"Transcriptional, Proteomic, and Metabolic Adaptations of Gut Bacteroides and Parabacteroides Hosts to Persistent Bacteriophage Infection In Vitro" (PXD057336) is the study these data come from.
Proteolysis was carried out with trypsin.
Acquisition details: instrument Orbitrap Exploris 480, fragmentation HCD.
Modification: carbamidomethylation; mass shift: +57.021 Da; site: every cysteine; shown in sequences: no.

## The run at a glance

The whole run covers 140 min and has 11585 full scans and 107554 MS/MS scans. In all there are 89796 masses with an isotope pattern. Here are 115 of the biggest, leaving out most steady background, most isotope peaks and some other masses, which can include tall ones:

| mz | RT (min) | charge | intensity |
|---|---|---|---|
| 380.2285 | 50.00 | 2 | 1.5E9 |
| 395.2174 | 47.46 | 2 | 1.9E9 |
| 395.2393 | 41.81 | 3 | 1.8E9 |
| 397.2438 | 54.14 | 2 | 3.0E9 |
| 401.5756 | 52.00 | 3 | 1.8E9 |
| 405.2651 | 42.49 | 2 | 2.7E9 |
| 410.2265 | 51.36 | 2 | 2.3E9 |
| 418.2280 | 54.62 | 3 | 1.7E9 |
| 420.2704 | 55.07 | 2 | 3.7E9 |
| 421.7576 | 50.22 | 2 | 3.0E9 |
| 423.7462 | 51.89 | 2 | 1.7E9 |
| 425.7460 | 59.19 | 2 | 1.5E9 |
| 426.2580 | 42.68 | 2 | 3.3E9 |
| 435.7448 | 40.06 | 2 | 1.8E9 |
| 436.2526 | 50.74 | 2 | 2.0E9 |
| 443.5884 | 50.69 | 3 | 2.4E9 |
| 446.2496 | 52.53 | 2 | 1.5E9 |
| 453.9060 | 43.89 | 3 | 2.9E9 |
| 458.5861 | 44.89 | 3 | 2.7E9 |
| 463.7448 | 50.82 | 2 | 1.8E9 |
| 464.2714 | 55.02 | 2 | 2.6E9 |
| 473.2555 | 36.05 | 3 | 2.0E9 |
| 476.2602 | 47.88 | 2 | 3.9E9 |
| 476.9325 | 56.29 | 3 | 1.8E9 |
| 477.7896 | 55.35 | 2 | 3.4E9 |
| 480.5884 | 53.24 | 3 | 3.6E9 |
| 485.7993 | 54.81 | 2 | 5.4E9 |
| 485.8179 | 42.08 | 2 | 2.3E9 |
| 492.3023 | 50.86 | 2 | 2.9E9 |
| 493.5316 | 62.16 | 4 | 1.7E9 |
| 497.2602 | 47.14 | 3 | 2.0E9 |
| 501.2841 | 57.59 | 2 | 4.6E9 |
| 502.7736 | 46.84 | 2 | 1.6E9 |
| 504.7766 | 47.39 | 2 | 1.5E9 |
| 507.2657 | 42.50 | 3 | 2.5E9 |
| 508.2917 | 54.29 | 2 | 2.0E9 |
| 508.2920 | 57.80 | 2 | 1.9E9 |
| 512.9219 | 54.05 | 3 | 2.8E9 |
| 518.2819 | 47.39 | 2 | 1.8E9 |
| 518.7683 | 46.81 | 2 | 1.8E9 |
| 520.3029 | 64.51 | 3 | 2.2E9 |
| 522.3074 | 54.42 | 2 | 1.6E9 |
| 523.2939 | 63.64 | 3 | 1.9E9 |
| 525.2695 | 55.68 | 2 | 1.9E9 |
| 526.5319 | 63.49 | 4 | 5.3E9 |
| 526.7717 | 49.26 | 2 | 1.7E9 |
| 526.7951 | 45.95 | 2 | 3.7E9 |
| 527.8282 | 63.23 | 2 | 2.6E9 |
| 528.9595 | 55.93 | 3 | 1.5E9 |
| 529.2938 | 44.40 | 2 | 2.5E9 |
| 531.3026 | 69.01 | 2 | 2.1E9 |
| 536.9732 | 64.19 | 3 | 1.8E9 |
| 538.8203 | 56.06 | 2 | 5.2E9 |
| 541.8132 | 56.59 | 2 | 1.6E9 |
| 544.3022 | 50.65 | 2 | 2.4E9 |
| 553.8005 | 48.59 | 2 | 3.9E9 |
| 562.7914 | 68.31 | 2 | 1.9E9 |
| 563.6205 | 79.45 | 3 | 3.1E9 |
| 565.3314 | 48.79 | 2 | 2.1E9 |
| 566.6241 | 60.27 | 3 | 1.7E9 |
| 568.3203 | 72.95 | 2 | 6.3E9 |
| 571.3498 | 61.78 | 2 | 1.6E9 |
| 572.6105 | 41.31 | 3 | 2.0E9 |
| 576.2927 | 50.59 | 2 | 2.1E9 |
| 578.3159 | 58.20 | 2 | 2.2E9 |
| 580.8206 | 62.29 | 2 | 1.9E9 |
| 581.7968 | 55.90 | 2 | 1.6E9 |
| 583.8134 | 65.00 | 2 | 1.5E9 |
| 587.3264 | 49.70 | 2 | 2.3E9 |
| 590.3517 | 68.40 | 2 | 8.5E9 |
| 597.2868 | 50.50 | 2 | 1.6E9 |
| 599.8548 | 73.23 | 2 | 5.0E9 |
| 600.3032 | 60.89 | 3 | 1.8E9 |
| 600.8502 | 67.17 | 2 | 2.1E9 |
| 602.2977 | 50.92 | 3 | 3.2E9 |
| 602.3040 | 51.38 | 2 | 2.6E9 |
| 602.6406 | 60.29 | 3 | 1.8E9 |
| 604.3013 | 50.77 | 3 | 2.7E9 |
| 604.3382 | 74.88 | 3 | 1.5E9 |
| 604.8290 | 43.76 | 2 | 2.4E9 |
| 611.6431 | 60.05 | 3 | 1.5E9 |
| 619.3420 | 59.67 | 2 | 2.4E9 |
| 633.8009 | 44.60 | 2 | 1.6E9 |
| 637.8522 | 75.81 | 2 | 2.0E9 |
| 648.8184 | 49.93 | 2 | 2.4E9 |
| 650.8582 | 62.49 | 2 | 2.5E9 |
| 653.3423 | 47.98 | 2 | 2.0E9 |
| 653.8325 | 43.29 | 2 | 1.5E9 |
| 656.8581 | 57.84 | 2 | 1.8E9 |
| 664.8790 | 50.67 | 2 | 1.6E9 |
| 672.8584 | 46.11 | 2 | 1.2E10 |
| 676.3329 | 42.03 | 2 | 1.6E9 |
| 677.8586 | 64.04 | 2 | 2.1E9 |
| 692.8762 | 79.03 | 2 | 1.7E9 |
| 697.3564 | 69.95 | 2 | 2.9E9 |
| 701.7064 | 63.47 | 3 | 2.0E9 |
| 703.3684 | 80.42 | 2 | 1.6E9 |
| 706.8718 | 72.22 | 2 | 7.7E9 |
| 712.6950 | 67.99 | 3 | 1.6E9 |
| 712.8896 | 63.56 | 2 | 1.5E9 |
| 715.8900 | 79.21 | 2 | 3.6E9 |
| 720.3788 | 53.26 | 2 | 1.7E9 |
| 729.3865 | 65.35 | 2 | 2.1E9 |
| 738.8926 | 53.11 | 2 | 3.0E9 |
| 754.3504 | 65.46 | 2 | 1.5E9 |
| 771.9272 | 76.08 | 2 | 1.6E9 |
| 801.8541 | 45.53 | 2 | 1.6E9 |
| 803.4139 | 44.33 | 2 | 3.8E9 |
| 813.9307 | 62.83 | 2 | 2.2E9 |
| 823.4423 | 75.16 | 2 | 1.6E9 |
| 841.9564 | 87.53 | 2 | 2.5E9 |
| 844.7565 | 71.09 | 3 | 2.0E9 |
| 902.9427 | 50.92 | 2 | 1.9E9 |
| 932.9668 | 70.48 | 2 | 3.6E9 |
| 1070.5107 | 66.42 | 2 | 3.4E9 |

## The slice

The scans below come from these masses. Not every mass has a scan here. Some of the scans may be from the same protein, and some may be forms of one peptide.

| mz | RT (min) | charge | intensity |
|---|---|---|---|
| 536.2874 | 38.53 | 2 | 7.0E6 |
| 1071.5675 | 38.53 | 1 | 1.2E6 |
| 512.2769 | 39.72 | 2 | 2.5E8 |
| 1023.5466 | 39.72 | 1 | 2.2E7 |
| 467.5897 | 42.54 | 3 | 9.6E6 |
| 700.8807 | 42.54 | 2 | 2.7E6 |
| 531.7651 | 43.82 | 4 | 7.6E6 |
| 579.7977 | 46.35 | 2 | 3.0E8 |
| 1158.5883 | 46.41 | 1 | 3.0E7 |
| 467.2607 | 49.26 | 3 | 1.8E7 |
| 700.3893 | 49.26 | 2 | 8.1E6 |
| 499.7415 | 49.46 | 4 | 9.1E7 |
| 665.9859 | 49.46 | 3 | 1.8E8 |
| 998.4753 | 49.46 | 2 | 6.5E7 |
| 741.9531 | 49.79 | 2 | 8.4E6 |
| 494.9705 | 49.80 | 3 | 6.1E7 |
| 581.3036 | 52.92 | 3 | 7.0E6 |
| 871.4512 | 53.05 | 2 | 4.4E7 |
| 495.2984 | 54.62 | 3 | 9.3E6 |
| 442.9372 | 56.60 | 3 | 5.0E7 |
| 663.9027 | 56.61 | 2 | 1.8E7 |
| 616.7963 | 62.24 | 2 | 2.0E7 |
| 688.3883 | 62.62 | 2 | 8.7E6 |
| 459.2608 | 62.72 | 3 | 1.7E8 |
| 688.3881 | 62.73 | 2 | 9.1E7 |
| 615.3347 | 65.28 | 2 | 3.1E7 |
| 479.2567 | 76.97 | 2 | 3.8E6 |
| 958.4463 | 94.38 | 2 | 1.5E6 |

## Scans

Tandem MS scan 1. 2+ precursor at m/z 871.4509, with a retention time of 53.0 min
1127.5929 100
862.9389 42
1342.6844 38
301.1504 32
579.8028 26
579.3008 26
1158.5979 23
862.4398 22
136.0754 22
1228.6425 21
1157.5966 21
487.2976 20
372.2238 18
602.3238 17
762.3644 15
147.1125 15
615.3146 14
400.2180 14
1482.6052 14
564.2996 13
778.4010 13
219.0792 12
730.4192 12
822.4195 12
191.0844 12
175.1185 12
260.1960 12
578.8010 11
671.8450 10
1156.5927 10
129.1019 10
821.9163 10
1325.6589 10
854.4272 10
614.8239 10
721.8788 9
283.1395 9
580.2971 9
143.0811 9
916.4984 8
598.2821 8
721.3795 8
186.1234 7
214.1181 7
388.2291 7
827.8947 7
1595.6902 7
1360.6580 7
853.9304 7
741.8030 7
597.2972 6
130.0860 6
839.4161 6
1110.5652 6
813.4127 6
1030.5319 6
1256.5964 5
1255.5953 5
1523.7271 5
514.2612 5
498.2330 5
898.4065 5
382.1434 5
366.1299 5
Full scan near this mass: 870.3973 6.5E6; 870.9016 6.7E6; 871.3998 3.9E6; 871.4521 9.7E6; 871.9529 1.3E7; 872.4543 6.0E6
Rank 1: VSNVNTPNWKDVNVR (very strong)
Source protein: Glycosyltransferase family 1 protein (DWZ95_22955, A0A415MUV1, Bacteroides intestinalis)
Peak assignments: [(175.1185, "y1"), (186.1234, "internal NV-CO"), (214.1181, "internal NV"), (283.1395, "b3-H2O"), (301.1504, "b3"), (372.2238, "a4"), (388.2291, "y3"), (400.2180, "b4"), (487.2976, "y4"), (514.2612, "b5"), (564.2996, "y9++"), (597.2972, "b6-H2O"), (598.2821, "b6-NH3"), (602.3238, "y5"), (614.8239, "y10++"), (615.3146, "b6"), (671.8450, "y11++"), (721.3795, "y12++"), (721.8788, "y12++ iso1"), (730.4192, "y6"), (778.4010, "y13++"), (821.9163, "y14++"), (822.4195, "y14++ iso1"), (862.4398, "precursor-H2O++"), (862.9389, "precursor-NH3++"), (916.4984, "y7"), (1030.5319, "y8"), (1110.5652, "y9-NH3"), (1127.5929, "y9"), (1228.6425, "y10"), (1255.5953, "b11"), (1256.5964, "b11 iso1"), (1325.6589, "y11-NH3"), (1342.6844, "y11")]

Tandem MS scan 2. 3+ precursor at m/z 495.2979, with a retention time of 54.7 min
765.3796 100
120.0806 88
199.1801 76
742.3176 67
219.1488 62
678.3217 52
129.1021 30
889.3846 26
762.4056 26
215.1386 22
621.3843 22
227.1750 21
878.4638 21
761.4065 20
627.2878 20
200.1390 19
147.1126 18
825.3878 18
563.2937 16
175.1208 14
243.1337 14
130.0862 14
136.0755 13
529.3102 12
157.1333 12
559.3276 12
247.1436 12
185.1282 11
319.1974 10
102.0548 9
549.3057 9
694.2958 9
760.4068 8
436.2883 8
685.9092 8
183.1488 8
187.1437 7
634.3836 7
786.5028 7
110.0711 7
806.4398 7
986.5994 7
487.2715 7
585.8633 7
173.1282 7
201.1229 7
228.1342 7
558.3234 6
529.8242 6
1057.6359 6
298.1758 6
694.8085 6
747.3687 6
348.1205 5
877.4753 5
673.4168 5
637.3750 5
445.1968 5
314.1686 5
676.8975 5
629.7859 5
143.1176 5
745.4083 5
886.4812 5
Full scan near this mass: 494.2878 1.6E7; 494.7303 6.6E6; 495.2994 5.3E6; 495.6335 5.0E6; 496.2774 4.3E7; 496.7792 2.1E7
Rank 1: LEALAN(deam)DKVILKR (strong)
Source protein: Glycosyltransferase family 1 protein (DWZ95_22955, A0A415MUV1, Bacteroides intestinalis)
Peak assignments: [(102.0548, "E immonium"), (175.1208, "y1"), (200.1390, "y3-NH3++"), (215.1386, "a2"), (243.1337, "b2"), (314.1686, "b3"), (436.2883, "y7++"), (585.8633, "y10++"), (621.3843, "y11++"), (676.8975, "y12-H2O++"), (685.9092, "y12++"), (986.5994, "y8"), (1057.6359, "y9")]

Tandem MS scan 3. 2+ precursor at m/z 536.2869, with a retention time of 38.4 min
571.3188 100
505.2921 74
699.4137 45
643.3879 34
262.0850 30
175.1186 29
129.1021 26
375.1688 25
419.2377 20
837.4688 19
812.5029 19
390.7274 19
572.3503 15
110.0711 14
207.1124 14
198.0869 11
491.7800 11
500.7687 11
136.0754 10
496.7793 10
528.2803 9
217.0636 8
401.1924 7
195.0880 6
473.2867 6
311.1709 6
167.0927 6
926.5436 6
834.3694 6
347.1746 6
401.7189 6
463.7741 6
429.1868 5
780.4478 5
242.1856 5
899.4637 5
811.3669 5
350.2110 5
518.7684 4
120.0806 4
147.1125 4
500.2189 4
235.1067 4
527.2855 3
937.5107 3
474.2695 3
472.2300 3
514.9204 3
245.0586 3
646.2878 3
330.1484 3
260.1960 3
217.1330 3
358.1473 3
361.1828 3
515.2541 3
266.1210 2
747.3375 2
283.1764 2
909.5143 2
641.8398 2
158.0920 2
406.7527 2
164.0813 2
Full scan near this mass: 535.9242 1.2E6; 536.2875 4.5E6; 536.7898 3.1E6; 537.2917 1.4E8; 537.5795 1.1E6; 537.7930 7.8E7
Rank 1: AYGHAVNLAR (very strong)
Source protein: NADPH dehydrogenase (namA, A0A6N2R885, Bacteroides intestinalis)
Peak assignments: [(110.0711, "H immonium"), (136.0754, "Y immonium"), (158.0920, "y1-NH3"), (175.1186, "y1"), (207.1124, "a2"), (235.1067, "b2"), (390.7274, "y7++"), (401.1924, "a4"), (419.2377, "y8++"), (429.1868, "b4"), (473.2867, "y4"), (500.7687, "y9++"), (527.2855, "precursor-H2O++"), (572.3503, "y5"), (643.3879, "y6"), (780.4478, "y7"), (837.4688, "y8")]
Further peaks fit a co-eluting peptide: GDKVQPFSTNNENR, charge 3, m/z 535.92; its peaks: b5 528.2803, y5 646.2878, y6 747.3375, y7 834.3694

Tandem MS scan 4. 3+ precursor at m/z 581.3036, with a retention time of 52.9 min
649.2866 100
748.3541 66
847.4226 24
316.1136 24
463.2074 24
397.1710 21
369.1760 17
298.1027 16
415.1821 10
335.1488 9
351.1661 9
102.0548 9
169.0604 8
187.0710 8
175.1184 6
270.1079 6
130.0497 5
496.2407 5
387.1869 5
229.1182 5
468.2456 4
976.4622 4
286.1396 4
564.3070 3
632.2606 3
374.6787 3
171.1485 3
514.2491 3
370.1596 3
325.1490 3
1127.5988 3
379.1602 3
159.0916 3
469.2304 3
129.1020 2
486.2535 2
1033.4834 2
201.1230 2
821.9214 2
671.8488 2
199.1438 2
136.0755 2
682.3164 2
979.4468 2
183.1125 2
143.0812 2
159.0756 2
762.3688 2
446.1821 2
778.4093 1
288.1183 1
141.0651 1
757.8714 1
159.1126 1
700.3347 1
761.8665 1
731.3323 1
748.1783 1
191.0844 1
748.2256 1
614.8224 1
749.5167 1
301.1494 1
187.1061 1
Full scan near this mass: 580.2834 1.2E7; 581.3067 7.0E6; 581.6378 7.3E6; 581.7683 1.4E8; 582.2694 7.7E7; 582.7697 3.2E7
Same neutral mass as scan 1, in a different charge state and at about the same time. The peaks in common include scan 1's b3, y1, y9, y9++, y10++, y11++, y13++ and y14++.
Rank 1: VSNVNTPNWKDVNVR (strong)
Source protein: Glycosyltransferase family 1 protein (DWZ95_22955, A0A415MUV1, Bacteroides intestinalis)
Peak assignments: [(159.0916, "W immonium"), (159.1126, "a2"), (175.1184, "y1"), (187.1061, "b2"), (301.1494, "b3"), (564.3070, "y9++"), (614.8224, "y10++"), (671.8488, "y11++"), (778.4093, "y13++"), (821.9214, "y14++"), (1127.5988, "y9")]
Further peaks fit a co-eluting peptide: EGEVVWQCR, charge 2, m/z 581.77; its peaks: b2 187.0710, b3 316.1136, y2 335.1488, b4 415.1821, y3 463.2074, b5 514.2491, y4 649.2866, b6 700.3347, y5 748.3541, y6 847.4226

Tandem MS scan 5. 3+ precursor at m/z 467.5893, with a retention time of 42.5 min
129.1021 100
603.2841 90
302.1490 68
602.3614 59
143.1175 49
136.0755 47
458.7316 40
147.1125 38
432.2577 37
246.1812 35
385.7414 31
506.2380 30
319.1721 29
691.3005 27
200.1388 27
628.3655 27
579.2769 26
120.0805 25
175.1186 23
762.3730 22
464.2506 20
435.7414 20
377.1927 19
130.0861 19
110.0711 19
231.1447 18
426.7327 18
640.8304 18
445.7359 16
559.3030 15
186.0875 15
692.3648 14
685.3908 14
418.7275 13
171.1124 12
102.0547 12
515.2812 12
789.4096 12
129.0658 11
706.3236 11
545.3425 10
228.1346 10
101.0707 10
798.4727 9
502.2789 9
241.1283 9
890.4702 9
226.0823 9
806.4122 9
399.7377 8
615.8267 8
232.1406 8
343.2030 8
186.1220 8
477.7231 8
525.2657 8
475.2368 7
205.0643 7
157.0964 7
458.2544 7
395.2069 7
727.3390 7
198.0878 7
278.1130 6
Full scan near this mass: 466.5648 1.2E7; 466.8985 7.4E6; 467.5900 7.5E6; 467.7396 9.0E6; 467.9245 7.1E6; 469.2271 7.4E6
Rank 1: GLKKEELPEMAR (very strong)
Source protein: NADPH dehydrogenase (namA, A0A6N2R885, Bacteroides intestinalis)
Peak assignments: [(102.0547, "E immonium"), (143.1175, "a2"), (171.1124, "b2"), (175.1186, "y1"), (302.1490, "y5++"), (343.2030, "b6++"), (377.1927, "y3"), (399.7377, "b7++"), (506.2380, "y4"), (515.2812, "internal KKEE"), (603.2841, "y5"), (615.8267, "y10++"), (685.3908, "b6"), (798.4727, "b7")]

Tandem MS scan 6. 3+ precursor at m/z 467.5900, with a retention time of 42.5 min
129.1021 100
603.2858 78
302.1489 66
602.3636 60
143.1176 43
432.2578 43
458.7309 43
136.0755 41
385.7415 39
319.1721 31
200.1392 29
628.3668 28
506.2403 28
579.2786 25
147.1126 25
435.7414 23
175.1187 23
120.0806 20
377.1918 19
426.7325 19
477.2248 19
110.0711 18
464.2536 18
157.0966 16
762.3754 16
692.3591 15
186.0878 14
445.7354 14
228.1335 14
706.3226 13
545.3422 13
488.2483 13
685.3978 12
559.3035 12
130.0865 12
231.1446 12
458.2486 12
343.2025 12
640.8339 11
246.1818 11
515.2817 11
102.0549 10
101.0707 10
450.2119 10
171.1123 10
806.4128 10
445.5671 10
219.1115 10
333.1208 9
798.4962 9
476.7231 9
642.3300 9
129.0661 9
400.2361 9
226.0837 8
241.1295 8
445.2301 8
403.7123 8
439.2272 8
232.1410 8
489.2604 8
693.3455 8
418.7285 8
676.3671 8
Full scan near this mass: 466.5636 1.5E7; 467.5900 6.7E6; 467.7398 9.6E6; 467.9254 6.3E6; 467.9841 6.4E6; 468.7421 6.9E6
Same precursor as scan 5 and at about the same time. The peaks in common include scan 5's b2, b6, b6++, y1, y3, y4, y5 and y5++.
Rank 1: GLKKEELPEMAR (very strong)
Source protein: NADPH dehydrogenase (namA, A0A6N2R885, Bacteroides intestinalis)
Peak assignments: [(102.0549, "E immonium"), (143.1176, "a2"), (171.1123, "b2"), (175.1187, "y1"), (302.1489, "y5++"), (343.2025, "b6++"), (377.1918, "y3"), (506.2403, "y4"), (515.2817, "internal KKEE"), (603.2858, "y5"), (685.3978, "b6")]

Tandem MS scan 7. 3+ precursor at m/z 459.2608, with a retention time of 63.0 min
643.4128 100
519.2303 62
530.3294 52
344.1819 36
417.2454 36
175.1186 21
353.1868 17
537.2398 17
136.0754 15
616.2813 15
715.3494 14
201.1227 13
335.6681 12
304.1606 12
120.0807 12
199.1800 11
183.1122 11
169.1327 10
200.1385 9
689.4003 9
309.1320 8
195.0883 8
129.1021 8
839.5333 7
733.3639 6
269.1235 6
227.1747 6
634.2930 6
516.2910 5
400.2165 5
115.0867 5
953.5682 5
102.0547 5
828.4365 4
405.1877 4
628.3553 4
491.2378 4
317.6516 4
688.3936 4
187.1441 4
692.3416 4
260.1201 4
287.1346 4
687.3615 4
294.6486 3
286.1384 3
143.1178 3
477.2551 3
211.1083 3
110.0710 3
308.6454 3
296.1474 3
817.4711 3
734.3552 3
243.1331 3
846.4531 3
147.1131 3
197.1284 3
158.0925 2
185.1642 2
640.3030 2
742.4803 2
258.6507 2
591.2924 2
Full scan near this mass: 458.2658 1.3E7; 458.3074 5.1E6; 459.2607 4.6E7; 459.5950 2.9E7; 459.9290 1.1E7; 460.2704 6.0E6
Rank 1: EVGHNPVLLLER (very strong)
Source protein: Glycosyltransferase family 1 protein (DWZ95_22955, A0A415MUV1, Bacteroides intestinalis)
Peak assignments: [(102.0547, "a1"), (110.0710, "H immonium"), (158.0925, "y1-NH3"), (169.1327, "internal PV-CO"), (175.1186, "y1"), (195.0883, "internal GH"), (197.1284, "internal PV"), (199.1800, "internal LL-CO"), (201.1227, "a2"), (211.1083, "b2-H2O"), (227.1747, "internal LL"), (243.1331, "internal LE"), (260.1201, "b5-H2O++"), (269.1235, "b5++"), (286.1384, "b3"), (287.1346, "y2-NH3"), (304.1606, "y2"), (308.6454, "b6-H2O++"), (309.1320, "internal GHN"), (317.6516, "b6++"), (400.2165, "y3-NH3"), (405.1877, "b4-H2O"), (417.2454, "y3"), (519.2303, "b5-H2O"), (530.3294, "y4"), (537.2398, "b5"), (616.2813, "b6-H2O"), (634.2930, "b6"), (643.4128, "y5"), (715.3494, "b7-H2O"), (733.3639, "b7"), (742.4803, "y6"), (828.4365, "b8-H2O"), (839.5333, "y7"), (846.4531, "b8"), (953.5682, "y8")]

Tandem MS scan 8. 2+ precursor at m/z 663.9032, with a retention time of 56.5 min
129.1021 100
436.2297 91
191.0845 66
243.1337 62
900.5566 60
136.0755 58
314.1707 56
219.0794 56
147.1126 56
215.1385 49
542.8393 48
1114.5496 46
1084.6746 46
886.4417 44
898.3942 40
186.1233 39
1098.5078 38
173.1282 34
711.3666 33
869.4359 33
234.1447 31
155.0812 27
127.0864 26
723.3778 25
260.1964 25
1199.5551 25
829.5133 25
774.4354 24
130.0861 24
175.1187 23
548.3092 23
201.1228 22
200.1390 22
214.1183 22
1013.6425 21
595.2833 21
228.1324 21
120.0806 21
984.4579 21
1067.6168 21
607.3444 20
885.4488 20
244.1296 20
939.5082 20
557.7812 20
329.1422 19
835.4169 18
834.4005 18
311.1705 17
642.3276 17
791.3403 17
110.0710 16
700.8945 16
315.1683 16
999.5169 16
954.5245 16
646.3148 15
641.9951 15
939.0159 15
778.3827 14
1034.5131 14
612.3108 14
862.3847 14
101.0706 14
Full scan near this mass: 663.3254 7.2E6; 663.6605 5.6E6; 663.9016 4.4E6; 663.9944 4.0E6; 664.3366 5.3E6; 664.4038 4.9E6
Relative to scan 2, this peptide measures about 157.08 Da lighter. Shared peaks include that scan's b2 and b3. Shifted by that mass, divided by the ion's charge: that scan's y8 to 829.5133 (y7 here), y9 to 900.5566 (y8 here), y11++ to 542.8393 (y10++ here).
Rank 1: LEALANDKVILK (very strong)
Source protein: Glycosyltransferase family 1 protein (DWZ95_22955, A0A415MUV1, Bacteroides intestinalis)
Peak assignments: [(129.1021, "y1-H2O"), (130.0861, "y1-NH3"), (147.1126, "y1"), (215.1385, "a2"), (243.1337, "b2"), (260.1964, "y2"), (314.1707, "b3"), (542.8393, "y10++"), (829.5133, "y7"), (900.5566, "y8"), (954.5245, "b9"), (1013.6425, "y9"), (1067.6168, "b10"), (1084.6746, "y10")]
Further peaks fit a co-eluting peptide: M(ox)ATIDKLTNDGTYSNLSK, charge 3, m/z 663.32; its peaks: b2 219.0794, y2 234.1447, y6 711.3666, y8 869.4359, y9 984.4579, y10 1098.5078, y11 1199.5551

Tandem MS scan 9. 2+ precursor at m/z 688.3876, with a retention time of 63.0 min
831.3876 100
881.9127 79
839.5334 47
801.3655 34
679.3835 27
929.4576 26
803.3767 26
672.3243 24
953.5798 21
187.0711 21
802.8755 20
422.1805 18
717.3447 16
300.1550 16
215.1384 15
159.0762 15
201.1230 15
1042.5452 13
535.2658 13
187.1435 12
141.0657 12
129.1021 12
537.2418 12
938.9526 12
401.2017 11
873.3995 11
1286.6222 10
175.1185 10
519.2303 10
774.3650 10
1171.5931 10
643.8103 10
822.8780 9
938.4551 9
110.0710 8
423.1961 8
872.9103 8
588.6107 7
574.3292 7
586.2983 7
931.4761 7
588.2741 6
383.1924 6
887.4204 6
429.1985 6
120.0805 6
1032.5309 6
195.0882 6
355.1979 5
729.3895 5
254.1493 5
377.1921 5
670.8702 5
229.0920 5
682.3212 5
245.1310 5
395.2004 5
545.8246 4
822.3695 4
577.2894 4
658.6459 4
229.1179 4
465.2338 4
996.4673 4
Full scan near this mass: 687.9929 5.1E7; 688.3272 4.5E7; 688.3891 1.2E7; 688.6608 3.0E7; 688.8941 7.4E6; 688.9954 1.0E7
Same neutral mass as scan 7, in a different charge state and at about the same time. The peaks in common include that scan's b5, y1, y7 and y8.
Rank 1: EVGHNPVLLLER (strong)
Source protein: Glycosyltransferase family 1 protein (DWZ95_22955, A0A415MUV1, Bacteroides intestinalis)
Peak assignments: [(110.0710, "H immonium"), (175.1185, "y1"), (201.1230, "a2"), (229.1179, "b2"), (395.2004, "a4"), (423.1961, "b4"), (519.2303, "b5-H2O"), (537.2418, "b5"), (545.8246, "y9++"), (574.3292, "y10++"), (679.3835, "precursor-H2O++"), (839.5334, "y7"), (953.5798, "y8")]
Further peaks fit a co-eluting peptide: ADLTGGNFDELKEHICSR, charge 3, m/z 687.99; its peaks: b2 187.0711, b3 300.1550, b4 401.2017, y3 422.1805, y4 535.2658, y5 672.3243, y6 801.3655, y7 929.4576, y8 1042.5452, y9 1171.5931

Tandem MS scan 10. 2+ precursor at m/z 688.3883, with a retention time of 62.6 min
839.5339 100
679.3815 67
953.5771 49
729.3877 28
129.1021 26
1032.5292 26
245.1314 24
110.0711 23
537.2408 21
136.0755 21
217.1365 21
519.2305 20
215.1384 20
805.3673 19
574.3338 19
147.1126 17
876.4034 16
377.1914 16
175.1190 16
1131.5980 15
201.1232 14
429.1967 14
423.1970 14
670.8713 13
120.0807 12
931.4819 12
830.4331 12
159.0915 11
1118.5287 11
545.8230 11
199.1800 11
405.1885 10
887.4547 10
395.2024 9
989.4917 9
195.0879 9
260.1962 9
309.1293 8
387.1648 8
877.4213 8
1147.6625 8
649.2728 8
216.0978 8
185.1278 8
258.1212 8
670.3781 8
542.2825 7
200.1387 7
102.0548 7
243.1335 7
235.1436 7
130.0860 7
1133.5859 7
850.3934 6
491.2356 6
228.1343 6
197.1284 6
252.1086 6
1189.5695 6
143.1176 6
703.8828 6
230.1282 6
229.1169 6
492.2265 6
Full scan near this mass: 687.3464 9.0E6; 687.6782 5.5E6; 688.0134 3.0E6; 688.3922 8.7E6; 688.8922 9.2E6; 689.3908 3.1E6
The same precursor as scan 9 and at about the same time. The peaks in common include scan 9's b2, b4, b5, y1, y7, y8, y9++ and y10++.
Rank 1: EVGHNPVLLLER (strong)
Source protein: Glycosyltransferase family 1 protein (DWZ95_22955, A0A415MUV1, Bacteroides intestinalis)
Peak assignments: [(102.0548, "a1"), (110.0711, "H immonium"), (175.1190, "y1"), (195.0879, "internal GH"), (197.1284, "internal PV"), (201.1232, "a2"), (215.1384, "internal LE-CO"), (229.1169, "b2"), (243.1335, "internal LE"), (252.1086, "internal HN"), (309.1293, "internal GHN"), (395.2024, "a4"), (405.1885, "b4-H2O"), (423.1970, "b4"), (519.2305, "b5-H2O"), (537.2408, "b5"), (545.8230, "y9++"), (574.3338, "y10++"), (679.3815, "precursor-H2O++"), (839.5339, "y7"), (953.5771, "y8"), (1147.6625, "y10")]
Further peaks fit a co-eluting peptide: MLVTTTPTIEGGR, charge 2, m/z 688.37; its peaks: b2 245.1314, y7 729.3877, y8 830.4331, y9 931.4819, y10 1032.5292, y11 1131.5980

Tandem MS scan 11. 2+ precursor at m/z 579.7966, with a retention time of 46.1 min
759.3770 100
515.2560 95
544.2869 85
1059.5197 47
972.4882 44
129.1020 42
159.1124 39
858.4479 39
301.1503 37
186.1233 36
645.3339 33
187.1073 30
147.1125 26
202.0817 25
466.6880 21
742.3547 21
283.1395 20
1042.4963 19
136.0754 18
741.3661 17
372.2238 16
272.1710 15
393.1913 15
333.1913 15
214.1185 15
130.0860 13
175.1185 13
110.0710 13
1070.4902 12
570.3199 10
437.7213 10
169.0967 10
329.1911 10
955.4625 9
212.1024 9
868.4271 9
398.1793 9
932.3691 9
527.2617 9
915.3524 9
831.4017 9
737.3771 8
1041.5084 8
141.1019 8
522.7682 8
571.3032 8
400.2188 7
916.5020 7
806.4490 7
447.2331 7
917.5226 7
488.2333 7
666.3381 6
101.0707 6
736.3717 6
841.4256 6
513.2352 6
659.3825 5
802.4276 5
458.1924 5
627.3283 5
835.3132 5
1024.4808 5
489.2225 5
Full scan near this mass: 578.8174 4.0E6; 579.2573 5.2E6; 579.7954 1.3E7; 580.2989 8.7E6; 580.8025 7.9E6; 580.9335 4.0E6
Relative to scan 1, the neutral mass is about 583.31 Da lighter. The peaks in common include that scan's b3 and b4. Shifted by that mass: scan 1's y6 to 147.1125 (y1 here), y7 to 333.1913 (y2 here), y8 to 447.2331 (y3 here), y9 to 544.2869 (y4 here), y10 to 645.3339 (y5 here).
Rank 1: VSNVNTPNWK (very strong)
Source protein: Glycosyltransferase family 1 protein (DWZ95_22955, A0A415MUV1, Bacteroides intestinalis)
Peak assignments: [(129.1020, "y1-H2O"), (130.0860, "y1-NH3"), (147.1125, "y1"), (159.1124, "a2"), (169.0967, "b2-H2O"), (186.1233, "internal NV-CO"), (187.1073, "b2"), (202.0817, "internal SN"), (212.1024, "internal PN"), (214.1185, "internal NV"), (283.1395, "b3-H2O"), (301.1503, "b3"), (333.1913, "y2"), (372.2238, "a4"), (398.1793, "internal PNW"), (400.2188, "b4"), (447.2331, "y3"), (527.2617, "y4-NH3"), (544.2869, "y4"), (627.3283, "y5-H2O"), (645.3339, "y5"), (741.3661, "y6-H2O"), (742.3547, "y6-NH3"), (759.3770, "y6"), (841.4256, "y7-NH3"), (858.4479, "y7"), (955.4625, "y8-NH3"), (972.4882, "y8"), (1041.5084, "y9-H2O"), (1042.4963, "y9-NH3"), (1059.5197, "y9")]

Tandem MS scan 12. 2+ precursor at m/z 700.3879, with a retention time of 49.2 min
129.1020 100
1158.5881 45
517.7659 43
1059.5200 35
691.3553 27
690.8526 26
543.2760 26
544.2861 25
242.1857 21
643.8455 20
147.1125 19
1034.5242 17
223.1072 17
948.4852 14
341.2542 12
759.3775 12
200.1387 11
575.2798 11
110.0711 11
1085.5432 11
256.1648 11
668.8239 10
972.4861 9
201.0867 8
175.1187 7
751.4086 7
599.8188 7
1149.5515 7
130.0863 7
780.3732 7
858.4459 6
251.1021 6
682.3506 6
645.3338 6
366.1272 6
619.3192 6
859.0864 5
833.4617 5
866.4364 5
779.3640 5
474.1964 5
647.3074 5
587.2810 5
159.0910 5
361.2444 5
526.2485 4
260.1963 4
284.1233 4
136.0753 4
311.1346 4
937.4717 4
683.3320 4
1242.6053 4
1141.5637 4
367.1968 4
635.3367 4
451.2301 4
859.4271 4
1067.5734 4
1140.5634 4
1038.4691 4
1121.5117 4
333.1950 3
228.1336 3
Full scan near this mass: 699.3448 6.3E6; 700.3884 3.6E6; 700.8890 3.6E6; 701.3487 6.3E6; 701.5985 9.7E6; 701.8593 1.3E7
Against scan 11, this peptide measures about 241.18 Da heavier. Shared peaks include that scan's y1, y2, y4, y5, y6, y7, y8 and y9.
Rank 1: IKVSNVNTPNWK (very strong)
Source protein: Glycosyltransferase family 1 protein (DWZ95_22955, A0A415MUV1, Bacteroides intestinalis)
Peak assignments: [(129.1020, "y1-H2O"), (130.0863, "y1-NH3"), (147.1125, "y1"), (159.0910, "W immonium"), (242.1857, "b2"), (333.1950, "y2"), (341.2542, "b3"), (544.2861, "y4"), (635.3367, "y11-NH3++"), (643.8455, "y11++"), (645.3338, "y5"), (759.3775, "y6"), (858.4459, "y7"), (972.4861, "y8"), (1059.5200, "y9"), (1067.5734, "b10"), (1141.5637, "y10-NH3"), (1158.5881, "y10")]
Further peaks fit a co-eluting peptide: EAIHDTEIETLK, charge 2, m/z 699.86; its peaks: b2 201.0867, y2 260.1963, y3 361.2444, b4 451.2301, y7 833.4617, y8 948.4852, b9 1038.4691, y9 1085.5432

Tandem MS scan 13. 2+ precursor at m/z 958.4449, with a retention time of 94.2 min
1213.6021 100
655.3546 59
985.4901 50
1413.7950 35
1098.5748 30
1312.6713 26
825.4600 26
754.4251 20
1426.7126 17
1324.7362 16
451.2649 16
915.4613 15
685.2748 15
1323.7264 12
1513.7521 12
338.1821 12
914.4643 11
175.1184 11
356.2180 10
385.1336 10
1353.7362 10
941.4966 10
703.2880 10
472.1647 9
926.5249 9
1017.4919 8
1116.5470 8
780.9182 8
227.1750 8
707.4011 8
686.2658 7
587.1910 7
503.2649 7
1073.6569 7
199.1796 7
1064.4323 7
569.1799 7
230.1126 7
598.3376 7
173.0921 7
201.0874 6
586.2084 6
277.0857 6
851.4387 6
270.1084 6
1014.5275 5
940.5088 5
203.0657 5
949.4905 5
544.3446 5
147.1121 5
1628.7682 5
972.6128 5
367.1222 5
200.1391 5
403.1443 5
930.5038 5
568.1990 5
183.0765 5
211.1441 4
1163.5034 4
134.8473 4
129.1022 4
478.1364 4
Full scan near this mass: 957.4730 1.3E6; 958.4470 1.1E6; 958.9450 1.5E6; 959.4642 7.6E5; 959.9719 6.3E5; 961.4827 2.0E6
Rank 1: EASDSNVDLCAVGFLYR (very strong)
Source protein: Glycosyltransferase family 1 protein (DWZ95_22955, A0A415MUV1, Bacteroides intestinalis)
Peak assignments: [(173.0921, "a2"), (175.1184, "y1"), (183.0765, "b2-H2O"), (201.0874, "b2"), (203.0657, "internal SD"), (270.1084, "b3-H2O"), (338.1821, "y2"), (385.1336, "b4-H2O"), (403.1443, "b4"), (451.2649, "y3"), (472.1647, "b5-H2O"), (586.2084, "b6-H2O"), (587.1910, "b6-NH3"), (598.3376, "y4"), (655.3546, "y5"), (685.2748, "b7-H2O"), (686.2658, "b7-NH3"), (703.2880, "b7"), (754.4251, "y6"), (825.4600, "y7"), (985.4901, "y8"), (1098.5748, "y9"), (1213.6021, "y10"), (1312.6713, "y11"), (1426.7126, "y12"), (1513.7521, "y13"), (1628.7682, "y14")]

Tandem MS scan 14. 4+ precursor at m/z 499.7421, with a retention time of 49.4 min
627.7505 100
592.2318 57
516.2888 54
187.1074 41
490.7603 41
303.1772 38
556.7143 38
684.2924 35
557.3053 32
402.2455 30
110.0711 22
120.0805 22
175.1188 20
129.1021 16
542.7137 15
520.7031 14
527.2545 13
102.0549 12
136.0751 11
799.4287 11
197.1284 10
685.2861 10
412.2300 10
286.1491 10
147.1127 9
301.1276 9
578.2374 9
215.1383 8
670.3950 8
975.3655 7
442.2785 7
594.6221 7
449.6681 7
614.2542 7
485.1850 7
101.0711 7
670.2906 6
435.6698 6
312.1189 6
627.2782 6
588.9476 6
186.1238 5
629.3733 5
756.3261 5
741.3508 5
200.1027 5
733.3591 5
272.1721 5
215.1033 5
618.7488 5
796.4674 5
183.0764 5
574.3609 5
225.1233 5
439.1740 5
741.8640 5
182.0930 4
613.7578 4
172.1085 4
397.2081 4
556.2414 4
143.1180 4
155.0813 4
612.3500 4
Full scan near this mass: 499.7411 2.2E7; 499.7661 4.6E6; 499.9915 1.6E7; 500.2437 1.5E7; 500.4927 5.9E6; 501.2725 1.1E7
Rank 1: DVYHCNEGHAALINVQR (very strong)
Source protein: Glycosyltransferase family 1 protein (DWZ95_22955, A0A415MUV1, Bacteroides intestinalis)
Peak assignments: [(101.0711, "Q immonium"), (102.0549, "E immonium"), (110.0711, "H immonium"), (136.0751, "Y immonium"), (175.1188, "y1"), (187.1074, "a2"), (215.1033, "b2"), (286.1491, "y2-NH3"), (301.1276, "internal YH"), (303.1772, "y2"), (402.2455, "y3"), (516.2888, "y4"), (556.7143, "b9++"), (592.2318, "b10++"), (594.6221, "y15+++"), (612.3500, "y5-NH3"), (618.7488, "b11-H2O++"), (627.7505, "b11++"), (629.3733, "y5"), (684.2924, "b12++"), (796.4674, "y7-NH3"), (975.3655, "b8")]

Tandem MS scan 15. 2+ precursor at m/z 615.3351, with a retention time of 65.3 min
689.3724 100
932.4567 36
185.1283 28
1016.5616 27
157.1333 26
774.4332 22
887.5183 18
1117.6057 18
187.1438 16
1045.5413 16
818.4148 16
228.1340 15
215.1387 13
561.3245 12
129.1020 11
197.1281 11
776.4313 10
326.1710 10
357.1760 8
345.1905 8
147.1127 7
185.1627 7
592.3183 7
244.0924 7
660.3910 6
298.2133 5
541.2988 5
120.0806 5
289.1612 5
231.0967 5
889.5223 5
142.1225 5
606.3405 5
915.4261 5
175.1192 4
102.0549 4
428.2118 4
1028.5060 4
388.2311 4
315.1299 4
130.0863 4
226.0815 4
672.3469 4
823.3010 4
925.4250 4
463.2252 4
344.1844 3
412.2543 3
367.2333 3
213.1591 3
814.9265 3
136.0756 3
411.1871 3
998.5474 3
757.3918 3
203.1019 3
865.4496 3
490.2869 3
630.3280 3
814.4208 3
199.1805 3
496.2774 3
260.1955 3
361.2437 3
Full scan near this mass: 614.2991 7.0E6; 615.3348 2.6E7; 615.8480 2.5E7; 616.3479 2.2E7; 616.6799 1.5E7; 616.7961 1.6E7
Rank 1: ALLNEPGFVNR (very strong)
Source protein: NADPH dehydrogenase (namA, A0A6N2R885, Bacteroides intestinalis)
Peak assignments: [(102.0549, "E immonium"), (120.0806, "F immonium"), (157.1333, "a2"), (175.1192, "y1"), (185.1283, "b2"), (226.0815, "internal NE-H2O"), (228.1340, "internal LN"), (244.0924, "internal NE"), (289.1612, "y2"), (298.2133, "b3"), (345.1905, "y6++"), (357.1760, "internal LNE"), (388.2311, "y3"), (412.2543, "b4"), (541.2988, "b5"), (592.3183, "y5"), (672.3469, "y6-NH3"), (689.3724, "y6"), (818.4148, "y7"), (915.4261, "y8-NH3"), (932.4567, "y8"), (1028.5060, "y9-NH3"), (1045.5413, "y9")]
Further peaks fit a co-eluting peptide: ITEINVAETLK, charge 2, m/z 615.85; its peaks: y1 147.1127, b2 215.1387, y2 260.1955, y3 361.2437, y4 490.2869, y5 561.3245, y6 660.3910, y7 774.4332, y8 887.5183, y9 1016.5616, y10 1117.6057

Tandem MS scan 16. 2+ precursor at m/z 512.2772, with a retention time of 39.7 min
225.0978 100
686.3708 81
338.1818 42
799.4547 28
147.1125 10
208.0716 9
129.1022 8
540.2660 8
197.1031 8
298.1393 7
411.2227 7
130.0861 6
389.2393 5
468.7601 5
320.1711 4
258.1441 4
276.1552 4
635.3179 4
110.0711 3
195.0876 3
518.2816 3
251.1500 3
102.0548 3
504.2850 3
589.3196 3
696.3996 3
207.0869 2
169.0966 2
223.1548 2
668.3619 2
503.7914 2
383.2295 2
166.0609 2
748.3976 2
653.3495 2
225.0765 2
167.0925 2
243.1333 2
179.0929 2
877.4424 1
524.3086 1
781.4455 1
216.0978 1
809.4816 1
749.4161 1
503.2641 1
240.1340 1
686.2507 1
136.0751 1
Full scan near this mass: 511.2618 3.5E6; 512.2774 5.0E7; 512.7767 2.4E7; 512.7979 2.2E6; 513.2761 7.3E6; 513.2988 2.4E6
Rank 1: SHIPAELEK (very strong)
Source protein: Glycosyltransferase family 1 protein (DWZ95_22955, A0A415MUV1, Bacteroides intestinalis)
Peak assignments: [(102.0548, "E immonium"), (110.0711, "H immonium"), (129.1022, "y1-H2O"), (130.0861, "y1-NH3"), (147.1125, "y1"), (169.0966, "internal PA"), (197.1031, "a2"), (207.0869, "b2-H2O"), (223.1548, "internal HI-CO"), (225.0978, "b2"), (243.1333, "internal EL"), (251.1500, "internal HI"), (258.1441, "y2-H2O"), (276.1552, "y2"), (298.1393, "internal PAE"), (320.1711, "b3-H2O"), (338.1818, "b3"), (389.2393, "y3"), (411.2227, "internal IPAE"), (468.7601, "y8++"), (518.2816, "y4"), (540.2660, "internal PAELE"), (589.3196, "y5"), (635.3179, "b6"), (668.3619, "y6-H2O"), (686.3708, "y6"), (748.3976, "b7"), (781.4455, "y7-H2O"), (799.4547, "y7"), (877.4424, "b8")]

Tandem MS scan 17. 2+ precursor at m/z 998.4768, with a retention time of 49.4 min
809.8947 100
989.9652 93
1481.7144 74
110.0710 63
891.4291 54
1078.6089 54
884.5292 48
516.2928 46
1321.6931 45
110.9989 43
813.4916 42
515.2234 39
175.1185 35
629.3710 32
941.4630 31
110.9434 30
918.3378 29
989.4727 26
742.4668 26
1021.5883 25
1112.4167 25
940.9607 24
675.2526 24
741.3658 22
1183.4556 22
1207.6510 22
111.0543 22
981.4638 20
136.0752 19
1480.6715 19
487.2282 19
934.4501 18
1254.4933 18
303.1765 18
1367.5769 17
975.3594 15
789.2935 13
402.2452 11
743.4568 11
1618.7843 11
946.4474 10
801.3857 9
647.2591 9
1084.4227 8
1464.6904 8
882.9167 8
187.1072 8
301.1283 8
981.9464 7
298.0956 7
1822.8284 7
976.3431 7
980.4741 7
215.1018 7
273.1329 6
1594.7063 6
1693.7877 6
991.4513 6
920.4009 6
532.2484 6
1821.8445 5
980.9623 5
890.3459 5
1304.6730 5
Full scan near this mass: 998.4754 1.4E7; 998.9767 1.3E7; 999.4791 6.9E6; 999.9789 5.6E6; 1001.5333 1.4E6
Same neutral mass as scan 14, in a different charge state and at about the same time. Recurring here: scan 14's b2, b8, y1, y2, y3, y4 and y5.
Rank 1: DVYHCNEGHAALINVQR (very strong)
Source protein: Glycosyltransferase family 1 protein (DWZ95_22955, A0A415MUV1, Bacteroides intestinalis)
Peak assignments: [(110.0710, "H immonium"), (136.0752, "Y immonium"), (175.1185, "y1"), (187.1072, "a2"), (215.1018, "b2"), (273.1329, "internal YH-CO"), (298.0956, "internal HC"), (301.1283, "internal YH"), (303.1765, "y2"), (402.2452, "y3"), (487.2282, "a4"), (515.2234, "b4"), (516.2928, "y4"), (629.3710, "y5"), (647.2591, "a5"), (675.2526, "b5"), (741.3658, "y13++"), (789.2935, "b6"), (801.3857, "y14-NH3++"), (809.8947, "y14++"), (813.4916, "y7"), (882.9167, "y15-NH3++"), (884.5292, "y8"), (890.3459, "a7"), (891.4291, "y15++"), (918.3378, "b7"), (940.9607, "y16++"), (941.4630, "y16++ iso1"), (975.3594, "b8"), (989.4727, "precursor-H2O++"), (989.9652, "precursor-NH3++"), (1021.5883, "y9"), (1078.6089, "y10"), (1084.4227, "a9"), (1112.4167, "b9"), (1183.4556, "b10"), (1207.6510, "y11"), (1254.4933, "b11"), (1304.6730, "y12-NH3"), (1321.6931, "y12"), (1367.5769, "b12"), (1464.6904, "y13-NH3"), (1480.6715, "b13"), (1481.7144, "y13"), (1594.7063, "b14"), (1618.7843, "y14"), (1821.8445, "b16")]

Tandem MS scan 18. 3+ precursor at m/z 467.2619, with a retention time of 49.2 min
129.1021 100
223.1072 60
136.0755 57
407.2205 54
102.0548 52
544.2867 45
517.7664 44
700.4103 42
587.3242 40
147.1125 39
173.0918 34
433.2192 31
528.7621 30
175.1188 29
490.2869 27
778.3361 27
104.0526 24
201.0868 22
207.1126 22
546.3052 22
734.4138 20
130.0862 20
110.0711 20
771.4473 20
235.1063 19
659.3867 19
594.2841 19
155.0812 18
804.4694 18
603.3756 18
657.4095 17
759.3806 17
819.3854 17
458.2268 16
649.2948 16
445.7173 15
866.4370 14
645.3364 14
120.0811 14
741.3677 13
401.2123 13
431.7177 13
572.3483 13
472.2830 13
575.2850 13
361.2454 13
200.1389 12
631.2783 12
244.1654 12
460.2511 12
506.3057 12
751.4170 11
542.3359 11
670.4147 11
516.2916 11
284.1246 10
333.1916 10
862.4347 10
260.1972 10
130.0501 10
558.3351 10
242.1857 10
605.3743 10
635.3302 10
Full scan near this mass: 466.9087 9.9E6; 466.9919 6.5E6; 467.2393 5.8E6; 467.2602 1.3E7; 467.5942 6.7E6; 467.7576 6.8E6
Same neutral mass as scan 12, in a different charge state and at about the same time. Shared peaks include scan 12's b2, y1, y2, y4, y5 and y6.
Rank 1: IKVSNVNTPNWK (strong)
Source protein: Glycosyltransferase family 1 protein (DWZ95_22955, A0A415MUV1, Bacteroides intestinalis)
Peak assignments: [(129.1021, "y1-H2O"), (130.0862, "y1-NH3"), (147.1125, "y1"), (242.1857, "b2"), (333.1916, "y2"), (544.2867, "y4"), (635.3302, "y11-NH3++"), (645.3364, "y5"), (741.3677, "y6-H2O"), (759.3806, "y6")]
Further peaks fit a co-eluting peptide: YAIANNLR, charge 2, m/z 467.76; its peaks: y1 175.1188, b2 235.1063, y4 516.2916, y5 587.3242, y6 700.4103, y7 771.4473

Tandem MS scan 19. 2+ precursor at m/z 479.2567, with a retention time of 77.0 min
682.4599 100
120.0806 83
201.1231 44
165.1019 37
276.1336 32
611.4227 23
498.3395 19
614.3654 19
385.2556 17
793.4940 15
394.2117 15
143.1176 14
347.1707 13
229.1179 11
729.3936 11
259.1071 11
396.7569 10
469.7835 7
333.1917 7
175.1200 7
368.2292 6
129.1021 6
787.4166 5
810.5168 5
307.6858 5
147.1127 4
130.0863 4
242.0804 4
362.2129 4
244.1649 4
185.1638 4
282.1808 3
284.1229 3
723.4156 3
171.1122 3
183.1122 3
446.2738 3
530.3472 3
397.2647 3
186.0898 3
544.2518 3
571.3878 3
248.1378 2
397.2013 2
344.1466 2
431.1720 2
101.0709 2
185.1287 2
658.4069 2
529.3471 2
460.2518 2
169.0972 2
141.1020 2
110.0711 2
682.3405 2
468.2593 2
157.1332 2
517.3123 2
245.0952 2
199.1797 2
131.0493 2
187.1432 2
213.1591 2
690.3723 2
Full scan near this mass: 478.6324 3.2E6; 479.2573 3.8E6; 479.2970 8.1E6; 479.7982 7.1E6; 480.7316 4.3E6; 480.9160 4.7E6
Rank 1: DLDPALWK (very strong)
Source protein: Glycosyltransferase family 1 protein (DWZ95_22955, A0A415MUV1, Bacteroides intestinalis)
Peak assignments: [(129.1021, "y1-H2O"), (130.0863, "y1-NH3"), (147.1127, "y1"), (201.1231, "a2"), (229.1179, "b2"), (307.6858, "y5++"), (333.1917, "y2"), (344.1466, "b3"), (446.2738, "y3"), (517.3123, "y4"), (614.3654, "y5"), (729.3936, "y6")]
Further peaks fit a co-eluting peptide: FQAILPLR, charge 2, m/z 479.30; its peaks: y1 175.1200, b2 276.1336, b3 347.1707, y3 385.2556, b4 460.2518, y4 498.3395, y5 611.4227, y6 682.4599, y7 810.5168

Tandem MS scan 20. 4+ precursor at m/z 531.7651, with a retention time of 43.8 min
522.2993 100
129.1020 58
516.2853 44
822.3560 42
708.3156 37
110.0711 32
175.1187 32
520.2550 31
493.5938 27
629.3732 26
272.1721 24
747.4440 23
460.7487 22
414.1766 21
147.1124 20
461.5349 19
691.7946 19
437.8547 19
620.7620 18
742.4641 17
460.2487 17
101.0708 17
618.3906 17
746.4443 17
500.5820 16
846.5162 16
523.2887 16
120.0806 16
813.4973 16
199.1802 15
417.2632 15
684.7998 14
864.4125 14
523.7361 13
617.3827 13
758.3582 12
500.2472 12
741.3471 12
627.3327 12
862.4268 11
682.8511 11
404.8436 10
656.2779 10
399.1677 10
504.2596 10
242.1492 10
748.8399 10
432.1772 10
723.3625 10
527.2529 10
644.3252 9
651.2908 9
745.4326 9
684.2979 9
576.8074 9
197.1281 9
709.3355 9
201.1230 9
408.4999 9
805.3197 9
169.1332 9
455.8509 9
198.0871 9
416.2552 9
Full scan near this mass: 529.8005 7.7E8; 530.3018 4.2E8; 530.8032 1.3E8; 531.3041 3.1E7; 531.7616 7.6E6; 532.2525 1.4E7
Relative to scan 14, this peptide measures about 128.09 Da heavier. Shared peaks include scan 14's y1, y4 and y5. Shifted by that mass, divided by the ion's charge: scan 14's b9++ to 620.7620 (b10++ here), b10++ to 656.2779 (b11++ here), b11++ to 691.7946 (b12++ here).
Rank 1: KDVYHCNEGHAALINVQR (strong)
Source protein: Glycosyltransferase family 1 protein (DWZ95_22955, A0A415MUV1, Bacteroides intestinalis)
Peak assignments: [(101.0708, "Q immonium"), (110.0711, "H immonium"), (175.1187, "y1"), (414.1766, "b10+++"), (437.8547, "b11+++"), (461.5349, "b12+++"), (516.2853, "y4"), (620.7620, "b10++"), (629.3732, "y5"), (656.2779, "b11++"), (691.7946, "b12++"), (742.4641, "y6"), (813.4973, "y7")]
Further peaks fit a co-eluting peptide: AGLNGM(ox)TMPR, charge 2, m/z 532.25; its peaks: b3 242.1492, y2 272.1721, y4 504.2596, y5 651.2908, y6 708.3156, y7 822.3560

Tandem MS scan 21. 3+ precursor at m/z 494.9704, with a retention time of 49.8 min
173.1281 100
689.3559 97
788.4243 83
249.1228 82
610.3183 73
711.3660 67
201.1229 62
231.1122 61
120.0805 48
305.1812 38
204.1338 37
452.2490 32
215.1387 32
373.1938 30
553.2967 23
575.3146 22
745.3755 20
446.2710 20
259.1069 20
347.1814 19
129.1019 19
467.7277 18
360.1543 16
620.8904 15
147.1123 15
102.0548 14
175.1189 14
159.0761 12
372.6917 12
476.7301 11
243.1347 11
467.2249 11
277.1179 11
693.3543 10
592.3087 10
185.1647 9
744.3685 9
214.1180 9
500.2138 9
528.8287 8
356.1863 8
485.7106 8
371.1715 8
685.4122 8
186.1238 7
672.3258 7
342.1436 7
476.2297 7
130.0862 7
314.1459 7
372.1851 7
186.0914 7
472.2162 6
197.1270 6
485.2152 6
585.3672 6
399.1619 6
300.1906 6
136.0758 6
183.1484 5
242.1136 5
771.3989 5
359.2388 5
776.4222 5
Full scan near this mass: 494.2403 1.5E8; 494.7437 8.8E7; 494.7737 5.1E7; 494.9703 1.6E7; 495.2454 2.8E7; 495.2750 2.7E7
Rank 1: TLPIIKNKESALR (moderate)
Peak assignments: [(102.0548, "E immonium"), (175.1189, "y1"), (197.1270, "b2-H2O"), (215.1387, "b2"), (359.2388, "y3"), (446.2710, "y4"), (575.3146, "y5")]
Further peaks fit a co-eluting peptide: EFTGTFTGK, charge 2, m/z 494.24; its peaks: y1 147.1123, y2 204.1338, b2 277.1179, y3 305.1812, y4 452.2490, y5 553.2967, y6 610.3183, y7 711.3660

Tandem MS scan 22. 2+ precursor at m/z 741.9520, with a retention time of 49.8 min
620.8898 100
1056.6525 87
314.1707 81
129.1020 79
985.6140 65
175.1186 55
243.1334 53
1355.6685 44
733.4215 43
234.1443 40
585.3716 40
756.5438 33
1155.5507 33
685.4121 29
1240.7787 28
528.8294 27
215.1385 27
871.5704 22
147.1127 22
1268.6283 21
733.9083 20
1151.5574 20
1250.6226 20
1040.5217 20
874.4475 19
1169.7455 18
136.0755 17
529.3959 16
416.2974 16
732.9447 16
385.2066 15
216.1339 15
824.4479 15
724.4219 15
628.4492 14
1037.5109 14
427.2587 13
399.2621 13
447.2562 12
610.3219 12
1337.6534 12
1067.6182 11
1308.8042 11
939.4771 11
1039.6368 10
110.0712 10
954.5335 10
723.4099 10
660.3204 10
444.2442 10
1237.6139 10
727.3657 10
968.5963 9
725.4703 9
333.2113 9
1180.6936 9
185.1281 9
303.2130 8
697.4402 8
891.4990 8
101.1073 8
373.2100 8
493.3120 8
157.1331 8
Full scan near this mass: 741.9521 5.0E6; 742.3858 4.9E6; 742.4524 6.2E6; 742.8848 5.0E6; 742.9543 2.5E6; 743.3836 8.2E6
Compared with scan 2, the neutral mass is about 0.98 Da lighter. Shared peaks include scan 2's b2, b3 and y1. Moved by the same mass, divided by the ion's charge: that scan's y8 to 985.6140, y9 to 1056.6525, y10++ to 585.3716, y11++ to 620.8898, y12++ to 685.4121.
Rank 1: LEALANDKVILKR (very strong)
Source protein: Glycosyltransferase family 1 protein (DWZ95_22955, A0A415MUV1, Bacteroides intestinalis)
Peak assignments: [(101.1073, "K immonium"), (157.1331, "internal AL-CO"), (175.1186, "y1"), (185.1281, "internal AL"), (215.1385, "a2"), (243.1334, "b2"), (303.2130, "y2"), (314.1707, "b3"), (385.2066, "internal EALA"), (399.2621, "a4"), (416.2974, "y3"), (427.2587, "b4"), (493.3120, "y8++"), (528.8294, "y9++"), (585.3716, "y10++"), (620.8898, "y11++"), (628.4492, "y5"), (685.4121, "y12++"), (727.3657, "b7"), (732.9447, "precursor-H2O++"), (756.5438, "y6"), (871.5704, "y7"), (954.5335, "b9"), (968.5963, "y8-NH3"), (985.6140, "y8"), (1039.6368, "y9-NH3"), (1056.6525, "y9"), (1067.6182, "b10"), (1169.7455, "y10"), (1180.6936, "b11"), (1240.7787, "y11")]
Further peaks fit a co-eluting peptide: KSIDTDTLYNVSK, charge 2, m/z 742.39; its peaks: y1 147.1127, b2 216.1339, y2 234.1443, y3 333.2113, b4 444.2442, y4 447.2562, y5 610.3219, b6 660.3204, y7 824.4479, b8 874.4475, y8 939.4771, b9 1037.5109, y9 1040.5217, b10 1151.5574, y10 1155.5507, b11 1250.6226, y11 1268.6283, b12 1337.6534, y12 1355.6685

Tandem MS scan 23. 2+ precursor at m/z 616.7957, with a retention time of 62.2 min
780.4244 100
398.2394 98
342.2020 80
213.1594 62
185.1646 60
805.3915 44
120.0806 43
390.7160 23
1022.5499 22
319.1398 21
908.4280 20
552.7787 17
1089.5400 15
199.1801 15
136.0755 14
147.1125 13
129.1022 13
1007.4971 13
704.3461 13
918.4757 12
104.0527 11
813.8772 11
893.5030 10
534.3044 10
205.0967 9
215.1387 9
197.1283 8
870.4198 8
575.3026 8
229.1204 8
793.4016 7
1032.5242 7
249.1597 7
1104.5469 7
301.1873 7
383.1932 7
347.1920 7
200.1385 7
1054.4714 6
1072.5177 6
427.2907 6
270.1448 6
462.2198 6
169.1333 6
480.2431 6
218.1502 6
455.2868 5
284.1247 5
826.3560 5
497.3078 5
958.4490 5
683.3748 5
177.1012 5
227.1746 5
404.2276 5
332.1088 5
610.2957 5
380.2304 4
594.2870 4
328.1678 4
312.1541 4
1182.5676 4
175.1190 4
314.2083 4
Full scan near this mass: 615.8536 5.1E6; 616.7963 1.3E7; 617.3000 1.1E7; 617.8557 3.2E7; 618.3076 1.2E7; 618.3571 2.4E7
Rank 1: IDIMYAYSEK (very weak)
Source protein: DUF4466 domain-containing protein (GKD66_22500, A0A7K0HRN7, Parabacteroides distasonis), if the peptide is right
Peak assignments: [(104.0527, "M immonium"), (129.1022, "y1-H2O"), (136.0755, "Y immonium"), (147.1125, "y1"), (229.1204, "b2"), (314.2083, "a3"), (342.2020, "b3"), (870.4198, "b7")]

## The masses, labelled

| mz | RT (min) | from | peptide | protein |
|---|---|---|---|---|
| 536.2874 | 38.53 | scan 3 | AYGHAVNLAR | namA |
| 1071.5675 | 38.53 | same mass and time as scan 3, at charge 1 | AYGHAVNLAR | namA |
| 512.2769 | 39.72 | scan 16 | SHIPAELEK | Glycosyltransferase family 1 protein (A0A415MUV1) |
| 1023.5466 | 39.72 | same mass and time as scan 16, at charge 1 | SHIPAELEK | Glycosyltransferase family 1 protein (A0A415MUV1) |
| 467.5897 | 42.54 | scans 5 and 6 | GLKKEELPEMAR | namA |
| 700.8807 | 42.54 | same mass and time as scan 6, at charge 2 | GLKKEELPEMAR | namA |
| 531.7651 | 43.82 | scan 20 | KDVYHCNEGHAALINVQR | Glycosyltransferase family 1 protein (A0A415MUV1) |
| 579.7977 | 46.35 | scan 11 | VSNVNTPNWK | Glycosyltransferase family 1 protein (A0A415MUV1) |
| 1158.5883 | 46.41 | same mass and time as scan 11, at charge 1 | VSNVNTPNWK | Glycosyltransferase family 1 protein (A0A415MUV1) |
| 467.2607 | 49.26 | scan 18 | IKVSNVNTPNWK | Glycosyltransferase family 1 protein (A0A415MUV1) |
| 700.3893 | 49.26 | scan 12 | IKVSNVNTPNWK | Glycosyltransferase family 1 protein (A0A415MUV1) |
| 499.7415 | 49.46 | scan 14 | DVYHCNEGHAALINVQR | Glycosyltransferase family 1 protein (A0A415MUV1) |
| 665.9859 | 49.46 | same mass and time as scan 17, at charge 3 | DVYHCNEGHAALINVQR | Glycosyltransferase family 1 protein (A0A415MUV1) |
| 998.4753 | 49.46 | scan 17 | DVYHCNEGHAALINVQR | Glycosyltransferase family 1 protein (A0A415MUV1) |
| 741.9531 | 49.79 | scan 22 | LEALANDKVILKR | Glycosyltransferase family 1 protein (A0A415MUV1) |
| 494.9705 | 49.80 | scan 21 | TLPIIKNKESALR (uncertain) | - |
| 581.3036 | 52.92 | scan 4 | VSNVNTPNWKDVNVR | Glycosyltransferase family 1 protein (A0A415MUV1) |
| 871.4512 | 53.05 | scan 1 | VSNVNTPNWKDVNVR | Glycosyltransferase family 1 protein (A0A415MUV1) |
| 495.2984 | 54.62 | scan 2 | LEALAN(deam)DKVILKR | Glycosyltransferase family 1 protein (A0A415MUV1) |
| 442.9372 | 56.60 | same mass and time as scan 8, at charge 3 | LEALANDKVILK | Glycosyltransferase family 1 protein (A0A415MUV1) |
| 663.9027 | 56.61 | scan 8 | LEALANDKVILK | Glycosyltransferase family 1 protein (A0A415MUV1) |
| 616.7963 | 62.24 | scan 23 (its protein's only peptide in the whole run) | IDIMYAYSEK (only a guess) | DUF4466 domain-containing protein (A0A7K0HRN7), if the peptide is right (rests on one peptide) |
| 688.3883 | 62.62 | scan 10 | EVGHNPVLLLER | Glycosyltransferase family 1 protein (A0A415MUV1) |
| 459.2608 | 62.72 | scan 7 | EVGHNPVLLLER | Glycosyltransferase family 1 protein (A0A415MUV1) |
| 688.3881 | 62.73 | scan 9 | EVGHNPVLLLER | Glycosyltransferase family 1 protein (A0A415MUV1) |
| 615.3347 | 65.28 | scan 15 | ALLNEPGFVNR | namA |
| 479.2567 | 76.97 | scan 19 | DLDPALWK | Glycosyltransferase family 1 protein (A0A415MUV1) |
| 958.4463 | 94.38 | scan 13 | EASDSNVDLCAVGFLYR | Glycosyltransferase family 1 protein (A0A415MUV1) |

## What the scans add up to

- Scans 1, 2, 4, 7, 8, 9, 10, 11, 12, 13, 14, 16, 17, 18, 19, 20 and 22: 11 peptides of Glycosyltransferase family 1 protein (DWZ95_22955, A0A415MUV1, Bacteroides intestinalis). These scans cover residues 3-28, 50-69, 75-87, 140-156 and 271-288 of its 854 residues.
- Scans 3, 5, 6 and 15: 3 peptides of NADPH dehydrogenase (namA, A0A6N2R885, Bacteroides intestinalis). These scans cover residues 132-153 and 345-355 of its 406 residues.